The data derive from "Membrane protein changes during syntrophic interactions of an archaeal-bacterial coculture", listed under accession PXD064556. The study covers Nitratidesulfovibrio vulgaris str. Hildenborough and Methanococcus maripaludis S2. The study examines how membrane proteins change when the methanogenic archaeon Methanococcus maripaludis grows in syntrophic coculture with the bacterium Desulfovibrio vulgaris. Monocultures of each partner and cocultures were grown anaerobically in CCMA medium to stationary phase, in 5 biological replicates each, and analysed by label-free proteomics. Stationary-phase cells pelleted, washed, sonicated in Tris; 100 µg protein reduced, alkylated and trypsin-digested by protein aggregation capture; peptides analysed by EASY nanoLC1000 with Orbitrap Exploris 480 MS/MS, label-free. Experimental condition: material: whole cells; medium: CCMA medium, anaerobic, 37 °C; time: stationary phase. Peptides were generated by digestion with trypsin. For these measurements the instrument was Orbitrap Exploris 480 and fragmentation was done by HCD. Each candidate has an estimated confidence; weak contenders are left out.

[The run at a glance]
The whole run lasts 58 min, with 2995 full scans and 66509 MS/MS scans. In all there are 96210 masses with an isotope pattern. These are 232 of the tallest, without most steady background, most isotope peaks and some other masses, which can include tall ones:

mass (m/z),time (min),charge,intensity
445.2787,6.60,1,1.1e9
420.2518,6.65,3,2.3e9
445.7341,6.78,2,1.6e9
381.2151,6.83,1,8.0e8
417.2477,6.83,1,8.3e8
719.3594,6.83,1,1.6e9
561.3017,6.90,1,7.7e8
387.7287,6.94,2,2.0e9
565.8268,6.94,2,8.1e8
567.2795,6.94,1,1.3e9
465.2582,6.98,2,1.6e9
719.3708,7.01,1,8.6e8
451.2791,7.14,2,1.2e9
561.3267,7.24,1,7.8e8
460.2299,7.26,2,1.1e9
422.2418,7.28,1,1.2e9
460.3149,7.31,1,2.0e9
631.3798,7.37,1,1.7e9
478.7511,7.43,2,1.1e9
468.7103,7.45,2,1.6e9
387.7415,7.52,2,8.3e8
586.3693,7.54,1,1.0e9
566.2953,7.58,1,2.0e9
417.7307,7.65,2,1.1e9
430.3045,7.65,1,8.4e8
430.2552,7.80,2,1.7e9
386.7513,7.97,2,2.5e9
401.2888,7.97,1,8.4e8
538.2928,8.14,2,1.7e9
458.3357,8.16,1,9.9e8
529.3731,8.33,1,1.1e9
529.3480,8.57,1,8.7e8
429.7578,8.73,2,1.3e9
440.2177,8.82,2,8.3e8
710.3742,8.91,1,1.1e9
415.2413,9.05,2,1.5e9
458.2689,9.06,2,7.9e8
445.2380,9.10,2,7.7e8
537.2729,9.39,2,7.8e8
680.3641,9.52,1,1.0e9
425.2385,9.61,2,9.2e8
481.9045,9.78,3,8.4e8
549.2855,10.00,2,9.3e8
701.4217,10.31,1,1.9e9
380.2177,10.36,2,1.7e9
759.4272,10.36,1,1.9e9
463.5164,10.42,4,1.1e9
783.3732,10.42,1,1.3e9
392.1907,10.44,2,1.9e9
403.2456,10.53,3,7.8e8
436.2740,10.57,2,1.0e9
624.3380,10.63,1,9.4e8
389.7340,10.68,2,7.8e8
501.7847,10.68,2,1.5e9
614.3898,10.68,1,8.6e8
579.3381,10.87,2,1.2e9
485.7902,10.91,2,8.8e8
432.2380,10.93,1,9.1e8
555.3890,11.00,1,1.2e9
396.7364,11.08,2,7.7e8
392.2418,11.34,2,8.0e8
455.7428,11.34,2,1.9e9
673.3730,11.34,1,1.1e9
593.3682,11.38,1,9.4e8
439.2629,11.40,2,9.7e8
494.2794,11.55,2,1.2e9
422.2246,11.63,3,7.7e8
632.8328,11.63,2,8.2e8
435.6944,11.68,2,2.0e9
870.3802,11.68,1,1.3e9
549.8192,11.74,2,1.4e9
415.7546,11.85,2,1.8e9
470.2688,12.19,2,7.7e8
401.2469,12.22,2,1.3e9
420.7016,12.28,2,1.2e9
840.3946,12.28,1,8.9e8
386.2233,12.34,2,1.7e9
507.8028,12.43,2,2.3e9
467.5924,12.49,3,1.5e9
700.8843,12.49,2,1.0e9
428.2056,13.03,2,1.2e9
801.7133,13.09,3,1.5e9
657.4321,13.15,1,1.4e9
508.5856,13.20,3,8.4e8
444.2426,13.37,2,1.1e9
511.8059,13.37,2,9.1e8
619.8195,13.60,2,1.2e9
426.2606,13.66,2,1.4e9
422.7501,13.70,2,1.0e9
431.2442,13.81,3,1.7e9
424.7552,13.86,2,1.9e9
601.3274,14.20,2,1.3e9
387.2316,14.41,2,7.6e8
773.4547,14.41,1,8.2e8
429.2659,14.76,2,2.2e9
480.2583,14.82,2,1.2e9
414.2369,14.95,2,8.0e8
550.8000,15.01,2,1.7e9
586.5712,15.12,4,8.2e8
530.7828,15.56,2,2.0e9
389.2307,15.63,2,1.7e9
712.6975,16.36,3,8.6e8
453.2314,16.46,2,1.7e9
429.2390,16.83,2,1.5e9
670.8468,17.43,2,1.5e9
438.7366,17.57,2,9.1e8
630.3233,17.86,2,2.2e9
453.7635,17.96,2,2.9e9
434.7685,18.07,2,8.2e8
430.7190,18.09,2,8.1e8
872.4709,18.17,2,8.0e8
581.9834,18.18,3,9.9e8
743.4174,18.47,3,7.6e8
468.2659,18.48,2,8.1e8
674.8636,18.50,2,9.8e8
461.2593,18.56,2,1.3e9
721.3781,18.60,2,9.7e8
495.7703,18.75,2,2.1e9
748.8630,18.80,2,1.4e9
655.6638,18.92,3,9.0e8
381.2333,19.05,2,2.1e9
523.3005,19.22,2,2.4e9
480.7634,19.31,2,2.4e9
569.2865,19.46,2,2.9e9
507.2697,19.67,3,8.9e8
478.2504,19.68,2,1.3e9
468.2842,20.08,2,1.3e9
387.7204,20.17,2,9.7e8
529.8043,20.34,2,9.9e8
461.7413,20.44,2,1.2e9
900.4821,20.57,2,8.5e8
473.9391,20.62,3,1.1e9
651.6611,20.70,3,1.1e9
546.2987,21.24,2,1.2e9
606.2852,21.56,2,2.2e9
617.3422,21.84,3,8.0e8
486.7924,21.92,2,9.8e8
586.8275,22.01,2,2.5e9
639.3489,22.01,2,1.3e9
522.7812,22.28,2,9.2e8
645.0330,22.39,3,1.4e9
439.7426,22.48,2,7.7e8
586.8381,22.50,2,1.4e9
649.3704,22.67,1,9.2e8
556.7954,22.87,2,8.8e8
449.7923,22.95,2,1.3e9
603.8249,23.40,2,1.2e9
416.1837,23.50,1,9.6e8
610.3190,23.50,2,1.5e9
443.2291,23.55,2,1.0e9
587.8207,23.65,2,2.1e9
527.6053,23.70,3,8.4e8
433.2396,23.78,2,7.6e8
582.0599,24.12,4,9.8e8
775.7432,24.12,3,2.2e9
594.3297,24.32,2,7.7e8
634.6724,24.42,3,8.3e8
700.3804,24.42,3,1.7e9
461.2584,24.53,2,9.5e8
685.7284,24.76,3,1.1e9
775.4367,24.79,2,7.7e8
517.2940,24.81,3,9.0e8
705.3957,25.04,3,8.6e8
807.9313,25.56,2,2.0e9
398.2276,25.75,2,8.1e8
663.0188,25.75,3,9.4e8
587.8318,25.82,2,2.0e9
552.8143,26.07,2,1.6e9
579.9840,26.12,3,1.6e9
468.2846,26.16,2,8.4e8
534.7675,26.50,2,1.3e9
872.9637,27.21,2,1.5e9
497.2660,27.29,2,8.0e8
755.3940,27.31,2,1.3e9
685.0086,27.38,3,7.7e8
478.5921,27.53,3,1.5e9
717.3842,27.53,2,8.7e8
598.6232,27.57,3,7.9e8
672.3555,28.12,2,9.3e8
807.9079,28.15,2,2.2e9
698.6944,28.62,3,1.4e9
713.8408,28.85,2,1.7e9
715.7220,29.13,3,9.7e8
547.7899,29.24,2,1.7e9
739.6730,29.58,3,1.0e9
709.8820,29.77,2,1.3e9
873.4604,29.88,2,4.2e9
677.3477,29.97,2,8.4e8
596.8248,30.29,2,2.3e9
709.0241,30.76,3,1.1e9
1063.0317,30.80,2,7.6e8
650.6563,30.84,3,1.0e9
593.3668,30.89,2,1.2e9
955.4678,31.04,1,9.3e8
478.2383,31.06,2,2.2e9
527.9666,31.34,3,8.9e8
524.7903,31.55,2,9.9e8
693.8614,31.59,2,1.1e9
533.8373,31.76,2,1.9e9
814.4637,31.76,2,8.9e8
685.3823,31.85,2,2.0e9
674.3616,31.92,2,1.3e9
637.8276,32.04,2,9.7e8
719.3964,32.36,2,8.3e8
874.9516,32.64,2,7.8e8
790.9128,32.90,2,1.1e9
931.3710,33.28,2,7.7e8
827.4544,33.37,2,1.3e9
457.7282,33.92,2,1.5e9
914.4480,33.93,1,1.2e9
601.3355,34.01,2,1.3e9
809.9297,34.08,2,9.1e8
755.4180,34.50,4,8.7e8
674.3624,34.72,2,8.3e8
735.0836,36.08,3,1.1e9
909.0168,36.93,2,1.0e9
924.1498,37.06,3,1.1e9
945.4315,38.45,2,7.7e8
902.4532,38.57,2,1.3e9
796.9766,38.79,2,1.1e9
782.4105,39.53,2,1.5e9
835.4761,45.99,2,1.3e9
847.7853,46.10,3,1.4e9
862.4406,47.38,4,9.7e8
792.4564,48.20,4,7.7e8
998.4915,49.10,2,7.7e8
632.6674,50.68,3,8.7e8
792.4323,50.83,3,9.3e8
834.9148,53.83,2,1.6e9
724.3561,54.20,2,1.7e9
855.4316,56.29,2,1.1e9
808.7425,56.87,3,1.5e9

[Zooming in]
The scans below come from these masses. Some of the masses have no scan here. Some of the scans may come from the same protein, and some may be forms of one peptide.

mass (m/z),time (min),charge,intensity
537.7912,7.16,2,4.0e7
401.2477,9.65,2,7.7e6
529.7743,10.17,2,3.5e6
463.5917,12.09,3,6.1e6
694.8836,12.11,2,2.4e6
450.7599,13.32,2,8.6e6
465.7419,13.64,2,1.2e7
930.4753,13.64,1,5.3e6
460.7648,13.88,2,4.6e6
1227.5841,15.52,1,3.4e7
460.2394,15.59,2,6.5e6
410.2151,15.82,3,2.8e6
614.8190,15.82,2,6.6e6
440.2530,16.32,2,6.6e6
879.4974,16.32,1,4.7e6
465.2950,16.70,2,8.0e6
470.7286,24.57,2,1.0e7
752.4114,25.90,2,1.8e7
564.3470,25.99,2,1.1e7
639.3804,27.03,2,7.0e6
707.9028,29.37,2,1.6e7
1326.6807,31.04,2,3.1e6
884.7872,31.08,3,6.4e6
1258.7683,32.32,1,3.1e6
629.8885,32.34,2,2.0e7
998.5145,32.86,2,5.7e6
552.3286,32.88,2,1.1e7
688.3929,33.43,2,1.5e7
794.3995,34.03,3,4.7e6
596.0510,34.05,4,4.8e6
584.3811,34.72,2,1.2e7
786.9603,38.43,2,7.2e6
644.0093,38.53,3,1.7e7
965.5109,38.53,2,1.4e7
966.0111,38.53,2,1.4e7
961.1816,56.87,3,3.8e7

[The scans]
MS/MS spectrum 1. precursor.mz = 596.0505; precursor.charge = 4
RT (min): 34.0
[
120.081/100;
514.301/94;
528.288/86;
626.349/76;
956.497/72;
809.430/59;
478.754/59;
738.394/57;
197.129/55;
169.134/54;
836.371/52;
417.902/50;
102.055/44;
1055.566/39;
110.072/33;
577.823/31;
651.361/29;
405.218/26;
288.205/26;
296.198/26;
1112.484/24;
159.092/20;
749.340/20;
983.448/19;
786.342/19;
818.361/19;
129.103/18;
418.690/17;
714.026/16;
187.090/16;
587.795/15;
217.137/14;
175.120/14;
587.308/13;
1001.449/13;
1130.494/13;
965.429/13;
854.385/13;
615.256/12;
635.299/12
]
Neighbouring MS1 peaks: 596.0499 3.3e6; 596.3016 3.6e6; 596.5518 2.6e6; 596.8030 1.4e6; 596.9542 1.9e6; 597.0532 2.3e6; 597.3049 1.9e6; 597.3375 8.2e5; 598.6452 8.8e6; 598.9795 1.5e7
What each peak is: 175.120 = y1; 288.205 = y2; 514.301 = y4; 651.361 = y5; 738.394 = y6; 809.430 = y7; 405.218 = y7++; 956.497 = y8; 478.754 = y8++; 1055.566 = y9; 528.288 = y9++; 577.823 = y10++; 626.349 = y11++; 417.902 = y11+++; 854.385 = b7; 1001.449 = b8; 1130.494 = b9; 635.299 = b5-H2O; 749.340 = b6-H2O; 836.371 = b7-H2O; 418.690 = b7-H2O++; 983.448 = b8-H2O; 1112.484 = b9-H2O; 102.055 = a1; 169.134 = internal PV-CO; 197.129 = internal PV; 296.198 = internal PVV; 110.072 = imm(H); 120.081 = imm(F); 159.092 = imm(W)
Candidates, best first:
* ESWLHNSFEPVVFASHPELR [confident, 99%]

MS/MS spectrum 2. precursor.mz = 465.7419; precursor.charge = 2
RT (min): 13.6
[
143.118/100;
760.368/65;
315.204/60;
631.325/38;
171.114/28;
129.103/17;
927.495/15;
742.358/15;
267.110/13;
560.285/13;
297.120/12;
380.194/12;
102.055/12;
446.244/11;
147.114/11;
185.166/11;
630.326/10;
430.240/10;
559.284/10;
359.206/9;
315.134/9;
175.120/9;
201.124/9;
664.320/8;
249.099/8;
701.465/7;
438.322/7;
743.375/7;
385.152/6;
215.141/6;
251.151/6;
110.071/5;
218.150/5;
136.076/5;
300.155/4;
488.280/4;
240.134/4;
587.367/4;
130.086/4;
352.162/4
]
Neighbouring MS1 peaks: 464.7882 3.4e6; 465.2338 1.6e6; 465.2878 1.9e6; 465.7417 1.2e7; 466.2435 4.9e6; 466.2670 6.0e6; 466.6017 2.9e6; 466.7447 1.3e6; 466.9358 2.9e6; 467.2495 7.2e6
What each peak is: 147.114 = y1; 218.150 = y2; 315.204 = y3; 446.244 = y4; 560.285 = y5; 631.325 = y6; 760.368 = y7; 171.114 = b2; 300.155 = b3; 129.103 = y1-H2O; 130.086 = y1-NH3; 201.124 = y2-NH3; 742.358 = y7-H2O; 143.118 = a2; 102.055 = imm(E)
Candidates, best first:
* GLEANMPAK [confident, 99%]
Probable second peptide in the scan: LVEKPSIAEAPSR [z=3] - 175.120 = y1; 359.206 = y3; 430.240 = y4; 559.284 = y5; 630.326 = y6; 927.495 = y9

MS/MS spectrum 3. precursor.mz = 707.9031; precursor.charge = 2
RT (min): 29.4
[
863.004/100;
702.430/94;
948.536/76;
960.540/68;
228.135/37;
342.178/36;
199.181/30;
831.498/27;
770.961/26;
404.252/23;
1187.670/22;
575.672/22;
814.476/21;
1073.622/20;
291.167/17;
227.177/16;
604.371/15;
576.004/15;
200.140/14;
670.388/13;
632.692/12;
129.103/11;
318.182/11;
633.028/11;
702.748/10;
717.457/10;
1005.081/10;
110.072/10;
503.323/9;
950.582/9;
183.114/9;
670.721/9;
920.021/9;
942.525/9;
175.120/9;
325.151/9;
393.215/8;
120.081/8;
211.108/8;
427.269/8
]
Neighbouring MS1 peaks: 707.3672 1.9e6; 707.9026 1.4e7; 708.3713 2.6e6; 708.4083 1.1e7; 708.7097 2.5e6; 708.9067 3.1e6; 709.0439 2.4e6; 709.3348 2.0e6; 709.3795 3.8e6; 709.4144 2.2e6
What each peak is: 291.167 = y3; 404.252 = y4; 503.323 = y5; 604.371 = y6; 717.457 = y7; 831.498 = y8; 960.540 = y9; 1073.622 = y10; 1187.670 = y11; 228.135 = b2; 342.178 = b3; 129.103 = y1-H2O; 814.476 = y8-NH3; 942.525 = y9-H2O; 211.108 = b2-NH3; 325.151 = b3-NH3; 200.140 = a2
Candidates, best first:
* LNNIENLTVLGSK [confident, 99%]

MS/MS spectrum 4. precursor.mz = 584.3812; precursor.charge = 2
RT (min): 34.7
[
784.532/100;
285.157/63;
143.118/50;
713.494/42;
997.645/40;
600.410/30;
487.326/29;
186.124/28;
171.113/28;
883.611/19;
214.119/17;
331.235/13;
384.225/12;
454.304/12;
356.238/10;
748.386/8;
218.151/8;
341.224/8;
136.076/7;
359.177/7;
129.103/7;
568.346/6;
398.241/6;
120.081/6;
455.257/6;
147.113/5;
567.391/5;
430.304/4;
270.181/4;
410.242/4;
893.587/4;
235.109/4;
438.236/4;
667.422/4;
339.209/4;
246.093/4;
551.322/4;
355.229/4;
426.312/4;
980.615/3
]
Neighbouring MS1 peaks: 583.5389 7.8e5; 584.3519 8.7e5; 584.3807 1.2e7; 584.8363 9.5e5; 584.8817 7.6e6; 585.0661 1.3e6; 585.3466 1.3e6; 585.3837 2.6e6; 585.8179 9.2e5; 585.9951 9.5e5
What each peak is: 147.113 = y1; 218.151 = y2; 331.235 = y3; 430.304 = y4; 487.326 = y5; 600.410 = y6; 713.494 = y7; 784.532 = y8; 997.645 = y10; 171.113 = b2; 285.157 = b3; 384.225 = b4; 568.346 = b6; 129.103 = y1-H2O; 980.615 = y10-NH3; 438.236 = b5-NH3; 551.322 = b6-NH3; 143.118 = a2; 186.124 = internal VN-CO; 214.119 = internal VN; 270.181 = internal IGV; 398.241 = internal NVAL
Candidates, best first:
* AVNVALIGVLAK [confident, 99%]

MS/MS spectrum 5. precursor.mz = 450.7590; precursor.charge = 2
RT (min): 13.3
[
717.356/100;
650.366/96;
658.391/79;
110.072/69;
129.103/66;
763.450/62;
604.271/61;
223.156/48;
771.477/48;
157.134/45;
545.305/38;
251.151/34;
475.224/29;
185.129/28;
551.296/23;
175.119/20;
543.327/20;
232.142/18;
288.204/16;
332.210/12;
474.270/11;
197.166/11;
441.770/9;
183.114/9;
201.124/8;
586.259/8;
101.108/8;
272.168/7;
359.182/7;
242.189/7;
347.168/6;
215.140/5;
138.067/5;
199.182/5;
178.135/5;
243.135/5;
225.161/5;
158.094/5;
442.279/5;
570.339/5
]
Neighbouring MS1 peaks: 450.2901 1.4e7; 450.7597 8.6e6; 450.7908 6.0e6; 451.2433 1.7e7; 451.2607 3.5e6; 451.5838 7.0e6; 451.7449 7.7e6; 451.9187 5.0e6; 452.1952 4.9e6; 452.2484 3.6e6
What each peak is: 175.119 = y1; 551.296 = y4; 650.366 = y5; 763.450 = y6; 251.151 = b2; 158.094 = y1-NH3; 332.210 = b3-H2O; 223.156 = a2; 110.072 = imm(H)
Candidates, best first:
* HLVTFQR [confident, 99%]
Probable second peptide in the scan: KLIAGELR [z=2] - 242.189 = b2; 288.204 = y2; 474.270 = y4; 545.305 = y5; 658.391 = y6; 771.477 = y7

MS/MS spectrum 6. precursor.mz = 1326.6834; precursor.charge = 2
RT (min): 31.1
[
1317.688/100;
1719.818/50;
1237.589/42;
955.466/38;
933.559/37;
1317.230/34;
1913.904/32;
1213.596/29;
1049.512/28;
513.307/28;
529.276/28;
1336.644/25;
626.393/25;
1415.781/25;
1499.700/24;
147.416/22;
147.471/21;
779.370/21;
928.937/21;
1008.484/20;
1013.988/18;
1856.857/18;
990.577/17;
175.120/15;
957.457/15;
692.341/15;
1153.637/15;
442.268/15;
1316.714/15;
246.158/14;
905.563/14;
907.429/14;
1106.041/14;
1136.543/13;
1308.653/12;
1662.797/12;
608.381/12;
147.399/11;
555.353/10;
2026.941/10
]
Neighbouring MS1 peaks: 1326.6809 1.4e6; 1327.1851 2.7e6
What each peak is: 175.120 = y1; 246.158 = y2; 529.276 = y5; 692.341 = y6; 779.370 = y7; 907.429 = y8; 1008.484 = y9; 1136.543 = y10; 1237.589 = y11; 1336.644 = y12; 1499.700 = y13; 1662.797 = y14; 1719.818 = y15; 1856.857 = y16; 928.937 = y16++; 1913.904 = y17; 957.457 = y17++; 2026.941 = y18; 1013.988 = y18++; 1049.512 = y19++; 1106.041 = y20++; 1213.596 = y23++; 442.268 = b5; 555.353 = b6; 626.393 = b7; 933.559 = b10; 990.577 = b11; 1153.637 = b12; 1316.714 = b13; 1415.781 = b14; 608.381 = b7-H2O; 905.563 = a10; 1317.688 = precursor-H2O++
Candidates, best first:
* LLGSALALGHGYYVTQTQSYGPEAR [confident, 99%]

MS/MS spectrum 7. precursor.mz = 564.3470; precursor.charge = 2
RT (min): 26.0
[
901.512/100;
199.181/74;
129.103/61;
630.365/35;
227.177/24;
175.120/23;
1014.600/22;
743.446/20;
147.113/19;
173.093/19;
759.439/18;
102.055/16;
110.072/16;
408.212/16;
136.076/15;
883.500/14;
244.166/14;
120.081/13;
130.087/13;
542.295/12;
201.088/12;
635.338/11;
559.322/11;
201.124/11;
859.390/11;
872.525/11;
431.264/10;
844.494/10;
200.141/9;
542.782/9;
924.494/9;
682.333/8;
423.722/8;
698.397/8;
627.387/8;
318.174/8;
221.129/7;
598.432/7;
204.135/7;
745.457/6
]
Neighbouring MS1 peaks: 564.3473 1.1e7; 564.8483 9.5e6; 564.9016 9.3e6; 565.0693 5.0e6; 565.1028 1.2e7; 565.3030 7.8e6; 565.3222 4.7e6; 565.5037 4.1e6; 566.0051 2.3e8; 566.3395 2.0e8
What each peak is: 147.113 = y1; 204.135 = y2; 431.264 = y4; 559.322 = y5; 630.365 = y6; 743.446 = y7; 844.494 = y8; 901.512 = y9; 1014.600 = y10; 227.177 = b2; 129.103 = y1-H2O; 130.087 = y1-NH3; 542.295 = y5-NH3; 883.500 = y9-H2O; 199.181 = a2
Candidates, best first:
* ILGTLAQNLGK [confident, 99%]

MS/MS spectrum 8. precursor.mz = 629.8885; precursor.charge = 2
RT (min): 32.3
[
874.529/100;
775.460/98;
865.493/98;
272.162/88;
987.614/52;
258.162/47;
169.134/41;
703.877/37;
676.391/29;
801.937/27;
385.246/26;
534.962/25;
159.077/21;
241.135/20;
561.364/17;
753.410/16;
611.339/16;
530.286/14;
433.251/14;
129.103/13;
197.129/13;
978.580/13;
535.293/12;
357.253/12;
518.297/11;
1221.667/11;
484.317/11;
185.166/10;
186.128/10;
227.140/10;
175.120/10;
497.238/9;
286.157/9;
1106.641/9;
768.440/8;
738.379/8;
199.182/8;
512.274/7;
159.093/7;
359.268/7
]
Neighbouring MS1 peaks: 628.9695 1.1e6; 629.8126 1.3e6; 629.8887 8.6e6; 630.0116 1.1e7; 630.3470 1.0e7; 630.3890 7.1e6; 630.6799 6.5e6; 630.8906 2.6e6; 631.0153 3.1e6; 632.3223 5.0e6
What each peak is: 359.268 = y3; 561.364 = y5; 676.391 = y6; 775.460 = y7; 874.529 = y8; 987.614 = y9; 159.077 = b2; 272.162 = b3; 385.246 = b4; 484.317 = b5; 129.103 = y1-H2O; 357.253 = a4
Candidates, best first:
* TGLLVVDTTLVK [confident, 99%]
Probable second peptide in the scan: WVPVGQDQLPHLELTR [z=3] - 175.120 = y1; 286.157 = b2; 518.297 = y4; 768.440 = y6; 865.493 = y7; 978.580 = y8; 1106.641 = y9; 1221.667 = y10

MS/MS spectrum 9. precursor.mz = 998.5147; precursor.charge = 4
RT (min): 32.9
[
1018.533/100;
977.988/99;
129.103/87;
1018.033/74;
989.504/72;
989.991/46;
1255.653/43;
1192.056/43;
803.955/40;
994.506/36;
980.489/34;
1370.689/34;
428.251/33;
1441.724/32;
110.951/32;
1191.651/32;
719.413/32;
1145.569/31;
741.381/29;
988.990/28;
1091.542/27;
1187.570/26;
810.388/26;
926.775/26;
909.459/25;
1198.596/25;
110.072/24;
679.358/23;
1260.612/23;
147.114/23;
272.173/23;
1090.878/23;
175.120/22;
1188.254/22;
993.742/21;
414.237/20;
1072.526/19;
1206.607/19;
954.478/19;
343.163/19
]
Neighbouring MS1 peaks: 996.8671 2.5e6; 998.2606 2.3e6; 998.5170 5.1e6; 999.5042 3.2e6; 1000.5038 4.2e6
What each peak is: 147.114 = y1; 810.388 = y8; 909.459 = y9; 1072.526 = y10; 954.478 = y26+++; 1091.542 = y30+++; 428.251 = b4; 719.413 = b6; 803.955 = b14++; 1018.033 = b18++; 129.103 = y1-H2O; 110.072 = imm(H); 1018.533 = b18++ isotope
Candidates, best first:
* AVKEKYPNAELLIHPESDP(+15.99)KLQESADYVMSTGGMVK [tentative, 45%]
* AVKEKYPNAELLIHPESDPKLQESADYVM(+15.99)STGGMVK [doubtful, 35%]
The peaks do not settle the modification site.

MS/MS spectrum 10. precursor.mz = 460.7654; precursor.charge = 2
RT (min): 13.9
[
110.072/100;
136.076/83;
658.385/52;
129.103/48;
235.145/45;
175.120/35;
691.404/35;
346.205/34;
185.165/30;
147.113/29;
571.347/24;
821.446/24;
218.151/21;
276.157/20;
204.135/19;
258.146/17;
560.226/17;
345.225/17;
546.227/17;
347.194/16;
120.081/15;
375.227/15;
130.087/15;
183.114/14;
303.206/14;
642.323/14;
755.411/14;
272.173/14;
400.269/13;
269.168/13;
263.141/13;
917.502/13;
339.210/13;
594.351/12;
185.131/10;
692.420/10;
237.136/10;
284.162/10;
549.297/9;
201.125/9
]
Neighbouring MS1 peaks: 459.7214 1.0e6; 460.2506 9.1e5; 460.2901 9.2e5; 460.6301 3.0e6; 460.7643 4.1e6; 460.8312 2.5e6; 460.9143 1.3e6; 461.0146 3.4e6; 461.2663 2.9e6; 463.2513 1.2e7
What each peak is: 147.113 = y1; 276.157 = y2; 375.227 = y3; 571.347 = y5; 658.385 = y6; 821.446 = y7; 263.141 = b2; 129.103 = y1-H2O; 130.087 = y1-NH3; 258.146 = y2-H2O; 235.145 = a2; 284.162 = internal SPV; 136.076 = imm(Y)
Candidates, best first:
* VYSPVVEK [fairly confident, 90%]
Probable second peptide in the scan: KANLIHVFPEPGHKPR [z=4] - 175.120 = y1; 272.173 = y2; 400.269 = y3; 594.351 = y5; 691.404 = y6; 917.502 = y8

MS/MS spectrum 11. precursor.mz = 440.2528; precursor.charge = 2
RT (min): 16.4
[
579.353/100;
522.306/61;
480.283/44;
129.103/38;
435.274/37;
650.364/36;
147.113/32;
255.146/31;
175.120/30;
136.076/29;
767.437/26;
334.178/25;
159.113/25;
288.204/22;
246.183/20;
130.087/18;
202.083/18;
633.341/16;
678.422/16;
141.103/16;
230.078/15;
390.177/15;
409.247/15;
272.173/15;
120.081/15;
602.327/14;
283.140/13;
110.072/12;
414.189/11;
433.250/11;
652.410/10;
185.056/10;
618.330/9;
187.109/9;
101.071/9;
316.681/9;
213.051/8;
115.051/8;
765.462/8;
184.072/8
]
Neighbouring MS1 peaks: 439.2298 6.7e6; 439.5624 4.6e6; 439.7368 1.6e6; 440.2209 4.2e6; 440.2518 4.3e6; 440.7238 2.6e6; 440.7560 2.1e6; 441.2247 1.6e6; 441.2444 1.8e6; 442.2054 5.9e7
What each peak is: 147.113 = y1; 246.183 = y2; 409.247 = y3; 480.283 = y4; 579.353 = y5; 678.422 = y6; 765.462 = y7; 115.051 = b2; 202.083 = b3; 129.103 = y1-H2O; 130.087 = y1-NH3; 184.072 = b3-H2O; 283.140 = b4-H2O; 334.178 = internal VAY; 433.250 = internal VVAY; 136.076 = imm(Y)
Candidates, best first:
* GGSVVAYVK [confident, 99%]

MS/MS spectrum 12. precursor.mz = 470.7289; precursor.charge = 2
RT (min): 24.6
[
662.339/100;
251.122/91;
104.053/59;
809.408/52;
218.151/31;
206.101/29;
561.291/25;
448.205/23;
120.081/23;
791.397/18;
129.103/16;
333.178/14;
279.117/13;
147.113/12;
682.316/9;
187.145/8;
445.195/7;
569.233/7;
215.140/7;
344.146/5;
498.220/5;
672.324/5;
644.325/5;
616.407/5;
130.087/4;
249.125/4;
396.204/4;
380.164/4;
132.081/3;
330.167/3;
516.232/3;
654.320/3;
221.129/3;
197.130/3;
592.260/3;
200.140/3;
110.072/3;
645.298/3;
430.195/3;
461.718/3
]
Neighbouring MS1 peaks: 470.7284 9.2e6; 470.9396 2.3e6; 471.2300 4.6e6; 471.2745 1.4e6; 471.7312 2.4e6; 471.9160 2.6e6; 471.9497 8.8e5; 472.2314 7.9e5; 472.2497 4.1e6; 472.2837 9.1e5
What each peak is: 147.113 = y1; 218.151 = y2; 333.178 = y3; 448.205 = y4; 561.291 = y5; 662.339 = y6; 809.408 = y7; 279.117 = b2; 380.164 = b3; 129.103 = y1-H2O; 130.087 = y1-NH3; 200.140 = y2-H2O; 430.195 = y4-H2O; 644.325 = y6-H2O; 791.397 = y7-H2O; 396.204 = y7-H2O++; 251.122 = a2; 461.718 = precursor-H2O++; 187.145 = internal TL-CO; 197.130 = internal TL-H2O; 215.140 = internal TL; 221.129 = internal FT-CO; 249.125 = internal FT; 330.167 = internal TLD; 344.146 = internal LDD; 445.195 = internal TLDD; 104.053 = imm(M); 120.081 = imm(F)
Candidates, best first:
* MFTLDDAK [leaning, 75%]
* MFTIDDAK [doubtful, 25%]
Mass alone cannot separate the I and L versions.

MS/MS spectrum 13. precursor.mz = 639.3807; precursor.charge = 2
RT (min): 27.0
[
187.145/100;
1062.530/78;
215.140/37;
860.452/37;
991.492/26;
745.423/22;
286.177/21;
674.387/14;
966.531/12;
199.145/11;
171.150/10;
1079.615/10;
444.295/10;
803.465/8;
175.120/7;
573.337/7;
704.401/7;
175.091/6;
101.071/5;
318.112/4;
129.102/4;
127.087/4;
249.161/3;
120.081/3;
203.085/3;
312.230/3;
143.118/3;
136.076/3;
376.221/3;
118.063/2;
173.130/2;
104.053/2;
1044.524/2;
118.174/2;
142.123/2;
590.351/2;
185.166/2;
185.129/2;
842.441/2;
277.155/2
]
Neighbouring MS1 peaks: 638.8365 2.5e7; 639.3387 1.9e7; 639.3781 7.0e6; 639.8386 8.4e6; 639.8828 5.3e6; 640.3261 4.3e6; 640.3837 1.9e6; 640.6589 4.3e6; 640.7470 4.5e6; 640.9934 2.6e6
What each peak is: 376.221 = y4; 590.351 = y6; 704.401 = y7; 803.465 = y8; 966.531 = y9; 1079.615 = y10; 199.145 = b2; 312.230 = b3; 129.102 = y1-H2O; 171.150 = a2; 136.076 = imm(Y)
Candidates, best first:
* VVIYVNTLASAK [fairly confident, 90%]

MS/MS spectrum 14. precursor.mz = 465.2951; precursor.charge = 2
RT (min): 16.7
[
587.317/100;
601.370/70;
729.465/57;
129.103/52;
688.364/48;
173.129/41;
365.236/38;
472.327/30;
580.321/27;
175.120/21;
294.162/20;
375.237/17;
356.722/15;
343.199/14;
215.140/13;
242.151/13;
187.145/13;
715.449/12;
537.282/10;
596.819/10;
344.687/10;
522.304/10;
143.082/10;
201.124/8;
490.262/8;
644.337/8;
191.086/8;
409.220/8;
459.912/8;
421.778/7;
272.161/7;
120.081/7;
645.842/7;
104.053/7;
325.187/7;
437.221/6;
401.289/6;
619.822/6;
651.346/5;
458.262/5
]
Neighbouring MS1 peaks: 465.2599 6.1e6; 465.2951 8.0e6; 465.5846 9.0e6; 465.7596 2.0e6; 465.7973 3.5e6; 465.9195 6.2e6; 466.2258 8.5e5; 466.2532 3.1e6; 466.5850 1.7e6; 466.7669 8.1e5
What each peak is: 175.120 = y1; 401.289 = y3; 472.327 = y4; 601.370 = y5; 729.465 = y6; 365.236 = y6++; 421.778 = y7++; 201.124 = b2; 458.262 = b4; 356.722 = y6-NH3++; 173.129 = a2
Candidates, best first:
* SLKEALLR [fairly confident, 95%]

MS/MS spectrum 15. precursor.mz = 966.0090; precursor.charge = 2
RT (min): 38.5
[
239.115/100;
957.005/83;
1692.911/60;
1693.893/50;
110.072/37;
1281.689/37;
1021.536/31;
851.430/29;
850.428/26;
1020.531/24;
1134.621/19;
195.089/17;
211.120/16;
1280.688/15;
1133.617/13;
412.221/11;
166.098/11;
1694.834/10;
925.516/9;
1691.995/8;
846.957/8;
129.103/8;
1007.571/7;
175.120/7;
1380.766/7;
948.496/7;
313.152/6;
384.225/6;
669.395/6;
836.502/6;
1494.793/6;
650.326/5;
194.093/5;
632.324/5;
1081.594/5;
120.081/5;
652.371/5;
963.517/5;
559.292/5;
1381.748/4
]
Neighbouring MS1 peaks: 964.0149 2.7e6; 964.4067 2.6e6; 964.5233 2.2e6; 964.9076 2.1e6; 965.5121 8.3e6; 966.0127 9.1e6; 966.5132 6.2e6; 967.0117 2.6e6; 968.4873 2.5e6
What each peak is: 175.120 = y1; 850.428 = y7; 963.517 = y8; 1020.531 = y9; 1133.617 = y10; 1280.688 = y11; 239.115 = b2; 650.326 = b6; 632.324 = b6-H2O; 211.120 = a2; 313.152 = internal PTN; 412.221 = internal PTNV; 559.292 = internal PTNVF; 110.072 = imm(H); 120.081 = imm(F); 851.430 = y7 isotope; 1021.536 = y9 isotope; 1134.621 = y10 isotope; 1281.689 = y11 isotope
Candidates, best first:
* HTPTNVFLGLPFTQMAR picked at isotope +1 [fairly confident, 85%]

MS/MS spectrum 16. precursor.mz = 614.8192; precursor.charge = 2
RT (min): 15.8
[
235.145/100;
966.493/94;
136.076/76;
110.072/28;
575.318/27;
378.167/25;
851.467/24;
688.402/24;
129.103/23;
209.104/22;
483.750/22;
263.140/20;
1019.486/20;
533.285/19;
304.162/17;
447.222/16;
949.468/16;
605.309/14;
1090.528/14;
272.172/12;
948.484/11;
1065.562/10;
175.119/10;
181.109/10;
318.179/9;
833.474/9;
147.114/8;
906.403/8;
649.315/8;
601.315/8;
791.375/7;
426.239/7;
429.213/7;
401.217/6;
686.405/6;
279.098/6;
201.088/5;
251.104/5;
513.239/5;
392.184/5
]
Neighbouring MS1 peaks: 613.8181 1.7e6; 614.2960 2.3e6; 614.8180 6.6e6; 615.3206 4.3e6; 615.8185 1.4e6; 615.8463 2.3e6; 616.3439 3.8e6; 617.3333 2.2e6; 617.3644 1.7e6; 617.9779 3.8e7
What each peak is: 147.114 = y1; 318.179 = y3; 447.222 = y4; 575.318 = y5; 688.402 = y6; 851.467 = y7; 426.239 = y7++; 966.493 = y8; 483.750 = y8++; 1065.562 = y9; 533.285 = y9++; 263.140 = b2; 378.167 = b3; 129.103 = y1-H2O; 429.213 = y4-H2O; 948.484 = y8-H2O; 949.468 = y8-NH3; 235.145 = a2; 251.104 = internal DY-CO; 279.098 = internal DY; 392.184 = internal DYL; 136.076 = imm(Y)
Candidates, best first:
* YVDYLKENGK [confident, 99%]
Probable second peptide in the scan: HALDAAMVDER [z=2] - 175.119 = y1; 209.104 = b2; 304.162 = y2; 791.375 = y7; 906.403 = y8; 1019.486 = y9; 1090.528 = y10

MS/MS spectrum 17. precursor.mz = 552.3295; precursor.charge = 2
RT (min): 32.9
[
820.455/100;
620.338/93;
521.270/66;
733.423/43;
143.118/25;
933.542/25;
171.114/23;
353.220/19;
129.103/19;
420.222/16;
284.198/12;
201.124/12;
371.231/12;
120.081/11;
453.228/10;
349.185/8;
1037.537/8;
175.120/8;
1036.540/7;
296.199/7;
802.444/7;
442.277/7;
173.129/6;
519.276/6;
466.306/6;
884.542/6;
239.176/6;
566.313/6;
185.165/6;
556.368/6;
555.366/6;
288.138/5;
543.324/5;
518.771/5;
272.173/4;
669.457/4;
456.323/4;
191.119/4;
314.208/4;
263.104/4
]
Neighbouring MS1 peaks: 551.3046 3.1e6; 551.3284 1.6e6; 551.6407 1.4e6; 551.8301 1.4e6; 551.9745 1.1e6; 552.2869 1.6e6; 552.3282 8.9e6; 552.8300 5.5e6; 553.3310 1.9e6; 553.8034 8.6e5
What each peak is: 175.120 = y1; 349.185 = y3; 420.222 = y4; 521.270 = y5; 620.338 = y6; 733.423 = y7; 820.455 = y8; 933.542 = y9; 171.114 = b2; 284.198 = b3; 371.231 = b4; 802.444 = y8-H2O; 353.220 = b4-H2O; 466.306 = b5-H2O; 143.118 = a2; 543.324 = precursor-H2O++; 173.129 = internal LS-CO; 201.124 = internal LS; 296.199 = internal LLS-H2O; 314.208 = internal LLS
Candidates, best first:
* GLLSLVTASSR [confident, 99%]

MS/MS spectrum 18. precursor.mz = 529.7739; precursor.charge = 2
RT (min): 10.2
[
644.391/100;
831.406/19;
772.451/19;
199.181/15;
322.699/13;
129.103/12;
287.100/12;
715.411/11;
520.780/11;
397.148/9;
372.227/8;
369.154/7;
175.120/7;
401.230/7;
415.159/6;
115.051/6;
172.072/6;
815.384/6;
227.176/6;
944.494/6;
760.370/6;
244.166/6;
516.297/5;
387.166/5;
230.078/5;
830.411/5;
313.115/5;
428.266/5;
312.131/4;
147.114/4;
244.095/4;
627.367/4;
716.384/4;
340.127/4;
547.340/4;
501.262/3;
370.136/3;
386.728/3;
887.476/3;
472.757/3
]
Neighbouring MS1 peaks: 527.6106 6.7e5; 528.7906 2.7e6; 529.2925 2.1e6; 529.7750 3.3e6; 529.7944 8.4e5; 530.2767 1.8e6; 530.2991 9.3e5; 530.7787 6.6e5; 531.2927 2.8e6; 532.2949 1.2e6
What each peak is: 147.114 = y1; 244.166 = y2; 547.340 = y4; 644.391 = y5; 322.699 = y5++; 772.451 = y7; 386.728 = y7++; 887.476 = y8; 944.494 = y9; 472.757 = y9++; 501.262 = y10++; 115.051 = b2; 172.072 = b3; 287.100 = b4; 415.159 = b6; 815.384 = b9; 129.103 = y1-H2O; 627.367 = y5-NH3; 397.148 = b6-H2O; 387.166 = a6; 230.078 = internal GGD; 244.095 = internal DGA; 401.230 = internal PFR
Candidates, best first:
* GGGDGAPFRPK [confident, 99%]

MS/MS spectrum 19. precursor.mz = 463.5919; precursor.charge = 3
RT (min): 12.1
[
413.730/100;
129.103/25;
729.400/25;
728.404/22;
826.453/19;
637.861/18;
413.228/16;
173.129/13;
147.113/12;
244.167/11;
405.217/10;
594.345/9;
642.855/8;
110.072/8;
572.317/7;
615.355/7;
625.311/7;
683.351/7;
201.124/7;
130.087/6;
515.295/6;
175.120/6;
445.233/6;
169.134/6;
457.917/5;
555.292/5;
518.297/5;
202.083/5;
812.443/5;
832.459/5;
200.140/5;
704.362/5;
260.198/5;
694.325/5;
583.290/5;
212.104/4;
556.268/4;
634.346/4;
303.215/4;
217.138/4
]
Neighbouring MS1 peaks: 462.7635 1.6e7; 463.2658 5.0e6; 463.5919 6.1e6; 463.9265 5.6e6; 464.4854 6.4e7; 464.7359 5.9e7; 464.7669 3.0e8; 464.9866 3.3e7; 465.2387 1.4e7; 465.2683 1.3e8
What each peak is: 147.113 = y1; 260.198 = y2; 704.362 = y5; 832.459 = y6; 594.345 = y9++; 637.861 = y10++; 202.083 = b2; 129.103 = y1-H2O; 130.087 = y1-NH3; 457.917 = precursor-NH3+++
Candidates, best first:
* NSNIKKEEWIK [confident, 99%]

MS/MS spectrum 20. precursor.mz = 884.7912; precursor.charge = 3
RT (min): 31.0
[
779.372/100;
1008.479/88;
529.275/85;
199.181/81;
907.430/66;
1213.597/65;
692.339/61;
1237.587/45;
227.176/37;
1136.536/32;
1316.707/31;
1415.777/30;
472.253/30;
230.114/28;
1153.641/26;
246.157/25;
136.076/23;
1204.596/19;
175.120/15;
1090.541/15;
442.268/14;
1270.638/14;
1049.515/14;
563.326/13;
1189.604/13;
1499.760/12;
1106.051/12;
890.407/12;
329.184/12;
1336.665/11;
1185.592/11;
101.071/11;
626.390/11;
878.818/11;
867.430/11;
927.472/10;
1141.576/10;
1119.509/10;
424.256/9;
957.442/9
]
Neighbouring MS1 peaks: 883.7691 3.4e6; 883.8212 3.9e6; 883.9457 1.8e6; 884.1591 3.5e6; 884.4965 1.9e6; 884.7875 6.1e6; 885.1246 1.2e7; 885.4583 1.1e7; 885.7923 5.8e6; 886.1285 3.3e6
Same neutral mass as scan 6, in a different charge state and at about the same time. Recurring here: that scan's y9, y10, y11, y12, y17++, y19++, y20++ and y23++.
What each peak is: 175.120 = y1; 246.157 = y2; 472.253 = y4; 529.275 = y5; 692.339 = y6; 779.372 = y7; 907.430 = y8; 1008.479 = y9; 1136.536 = y10; 1237.587 = y11; 1336.665 = y12; 957.442 = y17++; 1049.515 = y19++; 1106.051 = y20++; 1141.576 = y21++; 1213.597 = y23++; 227.176 = b2; 442.268 = b5; 626.390 = b7; 1153.641 = b12; 1316.707 = b13; 1415.777 = b14; 890.407 = y8-NH3; 1119.509 = y10-NH3; 1204.596 = y23-H2O++; 424.256 = b5-H2O; 199.181 = a2; 230.114 = internal TQ; 329.184 = internal VTQ; 101.071 = imm(Q); 136.076 = imm(Y)
Candidates, best first:
* LLGSALALGHGYYVTQTQSYGPEAR [confident, 99%]

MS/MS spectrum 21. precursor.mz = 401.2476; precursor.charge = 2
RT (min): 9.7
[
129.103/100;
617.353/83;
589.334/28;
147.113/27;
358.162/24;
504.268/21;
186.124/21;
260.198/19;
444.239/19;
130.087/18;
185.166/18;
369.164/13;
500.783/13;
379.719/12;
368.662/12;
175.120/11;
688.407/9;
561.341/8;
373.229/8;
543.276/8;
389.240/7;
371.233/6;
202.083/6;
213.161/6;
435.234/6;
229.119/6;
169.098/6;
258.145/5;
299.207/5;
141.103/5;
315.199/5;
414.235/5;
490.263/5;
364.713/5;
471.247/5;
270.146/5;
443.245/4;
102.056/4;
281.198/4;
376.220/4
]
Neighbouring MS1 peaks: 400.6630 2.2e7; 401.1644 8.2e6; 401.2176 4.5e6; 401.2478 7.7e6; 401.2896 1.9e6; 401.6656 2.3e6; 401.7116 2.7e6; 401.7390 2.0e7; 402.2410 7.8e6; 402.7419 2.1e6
What each peak is: 147.113 = y1; 376.220 = y3; 490.263 = y4; 589.334 = y5; 688.407 = y6; 213.161 = b2; 129.103 = y1-H2O; 130.087 = y1-NH3; 258.145 = y2-NH3; 185.166 = a2; 414.235 = internal VVNT
Candidates, best first:
* LVVNTQK [confident, 98%]

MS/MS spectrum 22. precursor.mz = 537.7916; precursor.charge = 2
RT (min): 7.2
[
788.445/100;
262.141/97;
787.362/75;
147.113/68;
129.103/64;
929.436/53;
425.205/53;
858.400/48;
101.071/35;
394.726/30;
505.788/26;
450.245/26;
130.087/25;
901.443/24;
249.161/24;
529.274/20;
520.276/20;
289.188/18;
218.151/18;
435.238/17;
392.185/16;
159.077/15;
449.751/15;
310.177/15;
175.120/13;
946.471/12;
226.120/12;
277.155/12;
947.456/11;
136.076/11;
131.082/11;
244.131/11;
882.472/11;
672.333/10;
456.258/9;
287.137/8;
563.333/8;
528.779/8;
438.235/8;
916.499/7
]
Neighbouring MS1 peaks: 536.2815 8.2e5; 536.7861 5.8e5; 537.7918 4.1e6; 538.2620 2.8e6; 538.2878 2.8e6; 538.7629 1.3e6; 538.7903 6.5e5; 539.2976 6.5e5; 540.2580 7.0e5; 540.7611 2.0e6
What each peak is: 147.113 = y1; 218.151 = y2; 946.471 = y9; 129.103 = y1-H2O; 130.087 = y1-NH3; 882.472 = y9-CH4SO; 929.436 = y9-NH3; 505.788 = precursor-CH4SO++; 528.779 = precursor-H2O++; 529.274 = precursor-NH3++
Candidates, best first:
* KGLEANM(+15.99)PAK [leaning, 75%]
* SAQPQKPYR [doubtful, 10%]
More than one peptide fits the precursor and some of the fragments.

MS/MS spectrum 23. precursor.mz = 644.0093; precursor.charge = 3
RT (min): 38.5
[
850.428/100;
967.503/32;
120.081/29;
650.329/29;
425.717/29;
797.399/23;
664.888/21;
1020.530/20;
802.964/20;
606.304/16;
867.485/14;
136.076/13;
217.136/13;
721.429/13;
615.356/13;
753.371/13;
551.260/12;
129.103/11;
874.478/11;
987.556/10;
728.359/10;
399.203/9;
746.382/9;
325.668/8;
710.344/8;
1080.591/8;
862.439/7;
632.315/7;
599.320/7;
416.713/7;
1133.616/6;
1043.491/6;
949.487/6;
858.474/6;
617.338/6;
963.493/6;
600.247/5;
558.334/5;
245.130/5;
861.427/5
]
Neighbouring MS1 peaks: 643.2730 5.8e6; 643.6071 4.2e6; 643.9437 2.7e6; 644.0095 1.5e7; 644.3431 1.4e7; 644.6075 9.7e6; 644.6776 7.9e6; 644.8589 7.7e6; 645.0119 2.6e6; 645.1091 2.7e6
What each peak is: 606.304 = y5; 753.371 = y6; 850.428 = y7; 425.717 = y7++; 1020.530 = y9; 1133.616 = y10; 551.260 = b5; 650.329 = b6; 325.668 = b6++; 797.399 = b7; 399.203 = b7++; 967.503 = b9; 1080.591 = b10; 416.713 = y7-H2O++; 632.315 = b6-H2O; 949.487 = b9-H2O; 217.136 = internal PF-CO; 245.130 = internal PF; 120.081 = imm(F)
Candidates, best first:
* HTPTNVFLGLPFTQMAR [confident, 99%]

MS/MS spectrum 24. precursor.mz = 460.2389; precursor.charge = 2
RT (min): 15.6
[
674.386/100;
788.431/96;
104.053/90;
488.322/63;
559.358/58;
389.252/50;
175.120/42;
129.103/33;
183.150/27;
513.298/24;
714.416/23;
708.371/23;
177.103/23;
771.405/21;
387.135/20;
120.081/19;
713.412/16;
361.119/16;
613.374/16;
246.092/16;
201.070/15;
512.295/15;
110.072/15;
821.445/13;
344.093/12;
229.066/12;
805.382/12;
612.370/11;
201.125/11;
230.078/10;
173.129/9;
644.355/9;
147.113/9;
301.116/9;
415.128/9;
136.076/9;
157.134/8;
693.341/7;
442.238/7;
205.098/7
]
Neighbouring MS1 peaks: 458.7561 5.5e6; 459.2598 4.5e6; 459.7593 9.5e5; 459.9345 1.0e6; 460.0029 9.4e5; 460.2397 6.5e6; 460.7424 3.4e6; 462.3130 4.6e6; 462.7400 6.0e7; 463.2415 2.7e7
What each peak is: 175.120 = y1; 389.252 = y3; 488.322 = y4; 559.358 = y5; 674.386 = y6; 788.431 = y7; 246.092 = b2; 361.119 = b3; 771.405 = y7-NH3; 229.066 = b2-NH3; 344.093 = b3-NH3; 415.128 = b4-NH3; 173.129 = internal VT-CO; 201.125 = internal VT; 230.078 = internal ND; 301.116 = internal NDA; 104.053 = imm(M)
Candidates, best first:
* MNDAVTLR [confident, 99%]

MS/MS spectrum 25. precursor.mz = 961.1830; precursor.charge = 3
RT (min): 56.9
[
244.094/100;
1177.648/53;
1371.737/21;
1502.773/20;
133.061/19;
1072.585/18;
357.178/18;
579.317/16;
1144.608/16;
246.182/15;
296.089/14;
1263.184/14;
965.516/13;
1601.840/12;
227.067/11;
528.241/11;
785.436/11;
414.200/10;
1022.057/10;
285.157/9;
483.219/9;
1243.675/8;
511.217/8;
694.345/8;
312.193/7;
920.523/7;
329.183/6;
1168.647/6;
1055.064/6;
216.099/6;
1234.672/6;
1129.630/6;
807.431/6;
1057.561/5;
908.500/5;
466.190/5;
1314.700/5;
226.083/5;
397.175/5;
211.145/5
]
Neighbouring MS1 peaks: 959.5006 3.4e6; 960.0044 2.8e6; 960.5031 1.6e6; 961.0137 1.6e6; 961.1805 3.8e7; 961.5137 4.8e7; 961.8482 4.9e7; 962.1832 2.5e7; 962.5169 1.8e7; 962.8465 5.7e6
What each peak is: 246.182 = y2; 579.317 = y5; 694.345 = y6; 807.431 = y7; 920.523 = y8; 1144.608 = y10; 1243.675 = y11; 1314.700 = y12; 1371.737 = y13; 1502.773 = y14; 1601.840 = y15; 908.500 = y17++; 965.516 = y18++; 1022.057 = y19++; 1072.585 = y20++; 1177.648 = y22++; 1234.672 = y23++; 1263.184 = y24++; 244.094 = b2; 357.178 = b3; 414.200 = b4; 528.241 = b5; 1168.647 = y22-H2O++; 226.083 = b2-H2O; 227.067 = b2-NH3; 397.175 = b4-NH3; 511.217 = b5-NH3; 216.099 = a2; 329.183 = a3; 211.145 = internal PL; 285.157 = internal IGN; 312.193 = internal PLT
Candidates, best first:
* DQIGNPLTINTLVMGAVSHLLDFADVK [confident, 99%]

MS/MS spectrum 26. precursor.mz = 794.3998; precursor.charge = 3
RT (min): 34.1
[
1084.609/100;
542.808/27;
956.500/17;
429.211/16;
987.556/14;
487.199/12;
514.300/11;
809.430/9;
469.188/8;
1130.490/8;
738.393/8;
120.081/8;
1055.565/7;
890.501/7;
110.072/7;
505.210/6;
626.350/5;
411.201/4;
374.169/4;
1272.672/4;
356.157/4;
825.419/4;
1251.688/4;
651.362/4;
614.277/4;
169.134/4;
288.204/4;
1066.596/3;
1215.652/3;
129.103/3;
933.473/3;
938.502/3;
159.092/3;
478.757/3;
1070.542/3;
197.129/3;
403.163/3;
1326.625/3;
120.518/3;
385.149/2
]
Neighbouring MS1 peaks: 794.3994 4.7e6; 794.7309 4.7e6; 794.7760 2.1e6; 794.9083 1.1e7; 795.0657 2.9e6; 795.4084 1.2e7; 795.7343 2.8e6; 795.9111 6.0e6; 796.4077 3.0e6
Same neutral mass as scan 1, at another charge and at about the same time. Recurring here: scan 1's y4, y5, y6, y7, y8, y8++, y9 and y11++.
What each peak is: 288.204 = y2; 514.300 = y4; 651.362 = y5; 738.393 = y6; 809.430 = y7; 956.500 = y8; 478.757 = y8++; 1055.565 = y9; 1251.688 = y11; 626.350 = y11++; 933.473 = y16++; 403.163 = b3; 1130.490 = b9; 614.277 = b10++; 1326.625 = b11; 385.149 = b3-H2O; 110.072 = imm(H); 120.081 = imm(F); 159.092 = imm(W)
Candidates, best first:
* ESWLHNSFEPVVFASHPELR [confident, 99%]
Probable second peptide in the scan: AGSTGMPPGPFLSELK [z=2] - 374.169 = b5; 505.210 = b6; 890.501 = y8; 987.556 = y9; 1084.609 = y10; 1215.652 = y11; 1272.672 = y12

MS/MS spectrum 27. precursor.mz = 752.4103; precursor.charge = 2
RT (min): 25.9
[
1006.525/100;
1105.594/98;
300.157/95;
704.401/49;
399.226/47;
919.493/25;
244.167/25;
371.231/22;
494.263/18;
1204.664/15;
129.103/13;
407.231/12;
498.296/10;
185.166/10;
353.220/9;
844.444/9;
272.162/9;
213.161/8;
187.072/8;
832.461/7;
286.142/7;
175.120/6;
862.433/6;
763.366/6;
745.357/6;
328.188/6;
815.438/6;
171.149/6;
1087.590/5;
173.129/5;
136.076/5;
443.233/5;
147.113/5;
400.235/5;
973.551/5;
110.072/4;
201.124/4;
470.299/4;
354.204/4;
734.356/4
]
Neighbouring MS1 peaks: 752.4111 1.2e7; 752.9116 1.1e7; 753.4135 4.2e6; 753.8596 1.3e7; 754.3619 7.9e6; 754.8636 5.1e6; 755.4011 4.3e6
What each peak is: 147.113 = y1; 244.167 = y2; 407.231 = y3; 494.263 = y4; 704.401 = y6; 832.461 = y7; 919.493 = y8; 1006.525 = y9; 1105.594 = y10; 1204.664 = y11; 187.072 = b2; 300.157 = b3; 399.226 = b4; 498.296 = b5; 129.103 = y1-H2O; 815.438 = y7-NH3; 1087.590 = y10-H2O; 272.162 = a3; 371.231 = a4; 470.299 = a5; 173.129 = internal IS-CO; 185.166 = internal LV-CO; 201.124 = internal IS; 213.161 = internal LV; 328.188 = internal DLV; 136.076 = imm(Y)
Candidates, best first:
* ADLVVSSQPISYPK [confident, 99%]

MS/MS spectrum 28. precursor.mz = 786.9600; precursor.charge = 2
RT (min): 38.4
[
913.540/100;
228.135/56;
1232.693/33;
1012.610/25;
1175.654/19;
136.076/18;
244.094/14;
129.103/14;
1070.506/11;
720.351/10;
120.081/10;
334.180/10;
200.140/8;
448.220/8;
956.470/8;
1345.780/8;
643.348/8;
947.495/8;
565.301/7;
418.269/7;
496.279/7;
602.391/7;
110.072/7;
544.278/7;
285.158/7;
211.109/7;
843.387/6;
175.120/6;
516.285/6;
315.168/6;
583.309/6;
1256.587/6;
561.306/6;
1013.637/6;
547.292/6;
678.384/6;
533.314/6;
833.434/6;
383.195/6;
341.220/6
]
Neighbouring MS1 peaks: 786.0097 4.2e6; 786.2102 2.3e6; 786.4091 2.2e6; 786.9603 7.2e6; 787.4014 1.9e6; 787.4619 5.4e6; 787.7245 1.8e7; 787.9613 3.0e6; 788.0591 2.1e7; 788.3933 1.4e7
What each peak is: 418.269 = y4; 602.391 = y6; 913.540 = y9; 1012.610 = y10; 1232.693 = y12; 1345.780 = y13; 228.135 = b2; 341.220 = b3; 561.306 = b5; 129.103 = y1-H2O; 211.109 = b2-NH3; 544.278 = b5-NH3; 643.348 = b6-NH3; 200.140 = a2; 533.314 = a5; 285.158 = internal NIG; 334.180 = internal IGY; 383.195 = internal PVDA; 448.220 = internal NIGY; 496.279 = internal PVDAL; 583.309 = internal PVDALS; 136.076 = imm(Y)
Candidates, best first:
* LNIGYVPVDALSIAK [confident, 99%]

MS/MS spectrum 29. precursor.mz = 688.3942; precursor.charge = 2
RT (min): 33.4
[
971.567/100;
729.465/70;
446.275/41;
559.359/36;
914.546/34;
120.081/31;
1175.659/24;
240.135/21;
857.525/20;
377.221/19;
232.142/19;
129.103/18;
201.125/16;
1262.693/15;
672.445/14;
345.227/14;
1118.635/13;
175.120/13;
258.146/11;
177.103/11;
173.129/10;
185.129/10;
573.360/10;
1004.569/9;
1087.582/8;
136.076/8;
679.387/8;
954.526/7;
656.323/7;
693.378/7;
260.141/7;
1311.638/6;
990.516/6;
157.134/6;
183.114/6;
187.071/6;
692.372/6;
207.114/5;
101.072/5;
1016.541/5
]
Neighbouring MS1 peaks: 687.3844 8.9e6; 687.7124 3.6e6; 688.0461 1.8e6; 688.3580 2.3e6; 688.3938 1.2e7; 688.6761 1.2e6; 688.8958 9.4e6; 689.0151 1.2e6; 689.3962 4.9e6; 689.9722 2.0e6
What each peak is: 175.120 = y1; 232.142 = y2; 345.227 = y3; 446.275 = y4; 559.359 = y5; 672.445 = y6; 729.465 = y7; 857.525 = y8; 914.546 = y9; 971.567 = y10; 1118.635 = y11; 1175.659 = y12; 1262.693 = y13; 201.125 = b2; 258.146 = b3; 183.114 = b2-H2O; 240.135 = b3-H2O; 173.129 = a2; 679.387 = precursor-H2O++; 101.072 = imm(Q); 120.081 = imm(F)
Candidates, best first:
* LSGFGGQGLITLGR [confident, 99%]

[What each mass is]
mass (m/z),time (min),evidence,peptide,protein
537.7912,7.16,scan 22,KGLEANM(+15.99)PAK (uncertain),"Pyruvate ferredoxin oxidoreductase, gamma subunit, putative (Q72AP5), if the peptide is right"
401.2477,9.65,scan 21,LVVNTQK,iorB2
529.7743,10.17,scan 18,GGGDGAPFRPK,protein-glutamate O-methyltransferase (A0A0H3A7R1)
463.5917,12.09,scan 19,NSNIKKEEWIK,iorB2
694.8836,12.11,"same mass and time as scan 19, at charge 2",NSNIKKEEWIK,iorB2
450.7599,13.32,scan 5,HLVTFQR,protein-glutamate O-methyltransferase (A0A0H3A7R1)
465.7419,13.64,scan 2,GLEANMPAK,"Pyruvate ferredoxin oxidoreductase, gamma subunit, putative (Q72AP5)"
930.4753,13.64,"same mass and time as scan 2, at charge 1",GLEANMPAK,"Pyruvate ferredoxin oxidoreductase, gamma subunit, putative (Q72AP5)"
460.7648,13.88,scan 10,VYSPVVEK,iorB2
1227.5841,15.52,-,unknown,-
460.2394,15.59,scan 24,MNDAVTLR,ispE
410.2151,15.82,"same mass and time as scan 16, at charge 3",YVDYLKENGK,iorB2
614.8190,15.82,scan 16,YVDYLKENGK,iorB2
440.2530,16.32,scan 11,GGSVVAYVK,iorB2
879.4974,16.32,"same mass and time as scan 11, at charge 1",GGSVVAYVK,iorB2
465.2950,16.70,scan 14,SLKEALLR,ispE
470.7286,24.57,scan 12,MFTLDDAK (I or L uncertain),nadA
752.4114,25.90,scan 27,ADLVVSSQPISYPK,"Pyruvate ferredoxin oxidoreductase, gamma subunit, putative (Q72AP5)"
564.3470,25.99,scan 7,ILGTLAQNLGK,iorB2
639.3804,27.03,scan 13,VVIYVNTLASAK,nadA
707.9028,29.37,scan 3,LNNIENLTVLGSK,porE
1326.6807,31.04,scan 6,LLGSALALGHGYYVTQTQSYGPEAR,"Pyruvate ferredoxin oxidoreductase, gamma subunit, putative (Q72AP5)"
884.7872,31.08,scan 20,LLGSALALGHGYYVTQTQSYGPEAR,"Pyruvate ferredoxin oxidoreductase, gamma subunit, putative (Q72AP5)"
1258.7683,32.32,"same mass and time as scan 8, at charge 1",TGLLVVDTTLVK,"Pyruvate ferredoxin oxidoreductase, gamma subunit, putative (Q72AP5)"
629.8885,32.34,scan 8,TGLLVVDTTLVK,"Pyruvate ferredoxin oxidoreductase, gamma subunit, putative (Q72AP5)"
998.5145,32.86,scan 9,AVKEKYPNAELLIHPESDP(+15.99)KLQESADYVMSTGGMVK (site uncertain),a variant or close relative of nadA
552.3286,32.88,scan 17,GLLSLVTASSR,porE
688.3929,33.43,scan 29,LSGFGGQGLITLGR,"Pyruvate ferredoxin oxidoreductase, gamma subunit, putative (Q72AP5)"
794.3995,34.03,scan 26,ESWLHNSFEPVVFASHPELR,ispE
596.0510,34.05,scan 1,ESWLHNSFEPVVFASHPELR,ispE
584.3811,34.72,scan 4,AVNVALIGVLAK,iorB2
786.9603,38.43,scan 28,LNIGYVPVDALSIAK,iorB2
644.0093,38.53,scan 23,HTPTNVFLGLPFTQMAR,"Pyruvate ferredoxin oxidoreductase, gamma subunit, putative (Q72AP5)"
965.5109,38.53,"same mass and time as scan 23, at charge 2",HTPTNVFLGLPFTQMAR,"Pyruvate ferredoxin oxidoreductase, gamma subunit, putative (Q72AP5)"
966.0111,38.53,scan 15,HTPTNVFLGLPFTQMAR picked at isotope +1,"Pyruvate ferredoxin oxidoreductase, gamma subunit, putative (Q72AP5)"
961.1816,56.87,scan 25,DQIGNPLTINTLVMGAVSHLLDFADVK,"Pyruvate ferredoxin oxidoreductase, gamma subunit, putative (Q72AP5)"

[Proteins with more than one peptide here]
- Scans 1, 14, 24 and 26: 3 peptides of 4-diphosphocytidyl-2-C-methyl-D-erythritol kinase (ispE, Q72BQ8, Nitratidesulfovibrio vulgaris). These scans cover residues 1-8 and 215-242 of its 286 residues.
- Scans 2, 6, 8, 15, 20, 23, 25, 27 and 29: 7 peptides of Pyruvate ferredoxin oxidoreductase, gamma subunit, putative (DVU_1947, Q72AP5, Nitratidesulfovibrio vulgaris). These scans cover residues 14-52, 58-71, 96-151 and 156-164 of its 207 residues. Scan 22 may belong here too.
- Scans 3 and 17: 2 peptides of Conserved archaeal protein, pyruvate oxidoreductase-associated (porE, Q6LX49, Methanococcus maripaludis). These scans cover residues 134-146 and 154-164 of its 167 residues.
- Scans 4, 7, 10, 11, 16, 19, 21 and 28: 8 peptides of Indolepyruvate oxidoreductase subunit beta 2 (iorB2, Q6LZB5, Methanococcus maripaludis). These scans cover residues 19-29, 43-51, 56-63, 80-96, 120-134 and 141-163 of its 188 residues.
- Scans 5 and 18: 2 peptides of protein-glutamate O-methyltransferase (Dvul_1539, A0A0H3A7R1, Nitratidesulfovibrio vulgaris). These scans cover residues 9-19 and 212-218 of its 291 residues.
- Scans 9, 12 and 13: 3 peptides of Quinolinate synthase (nadA, Q6LXV4, Methanococcus maripaludis) or of its close relatives.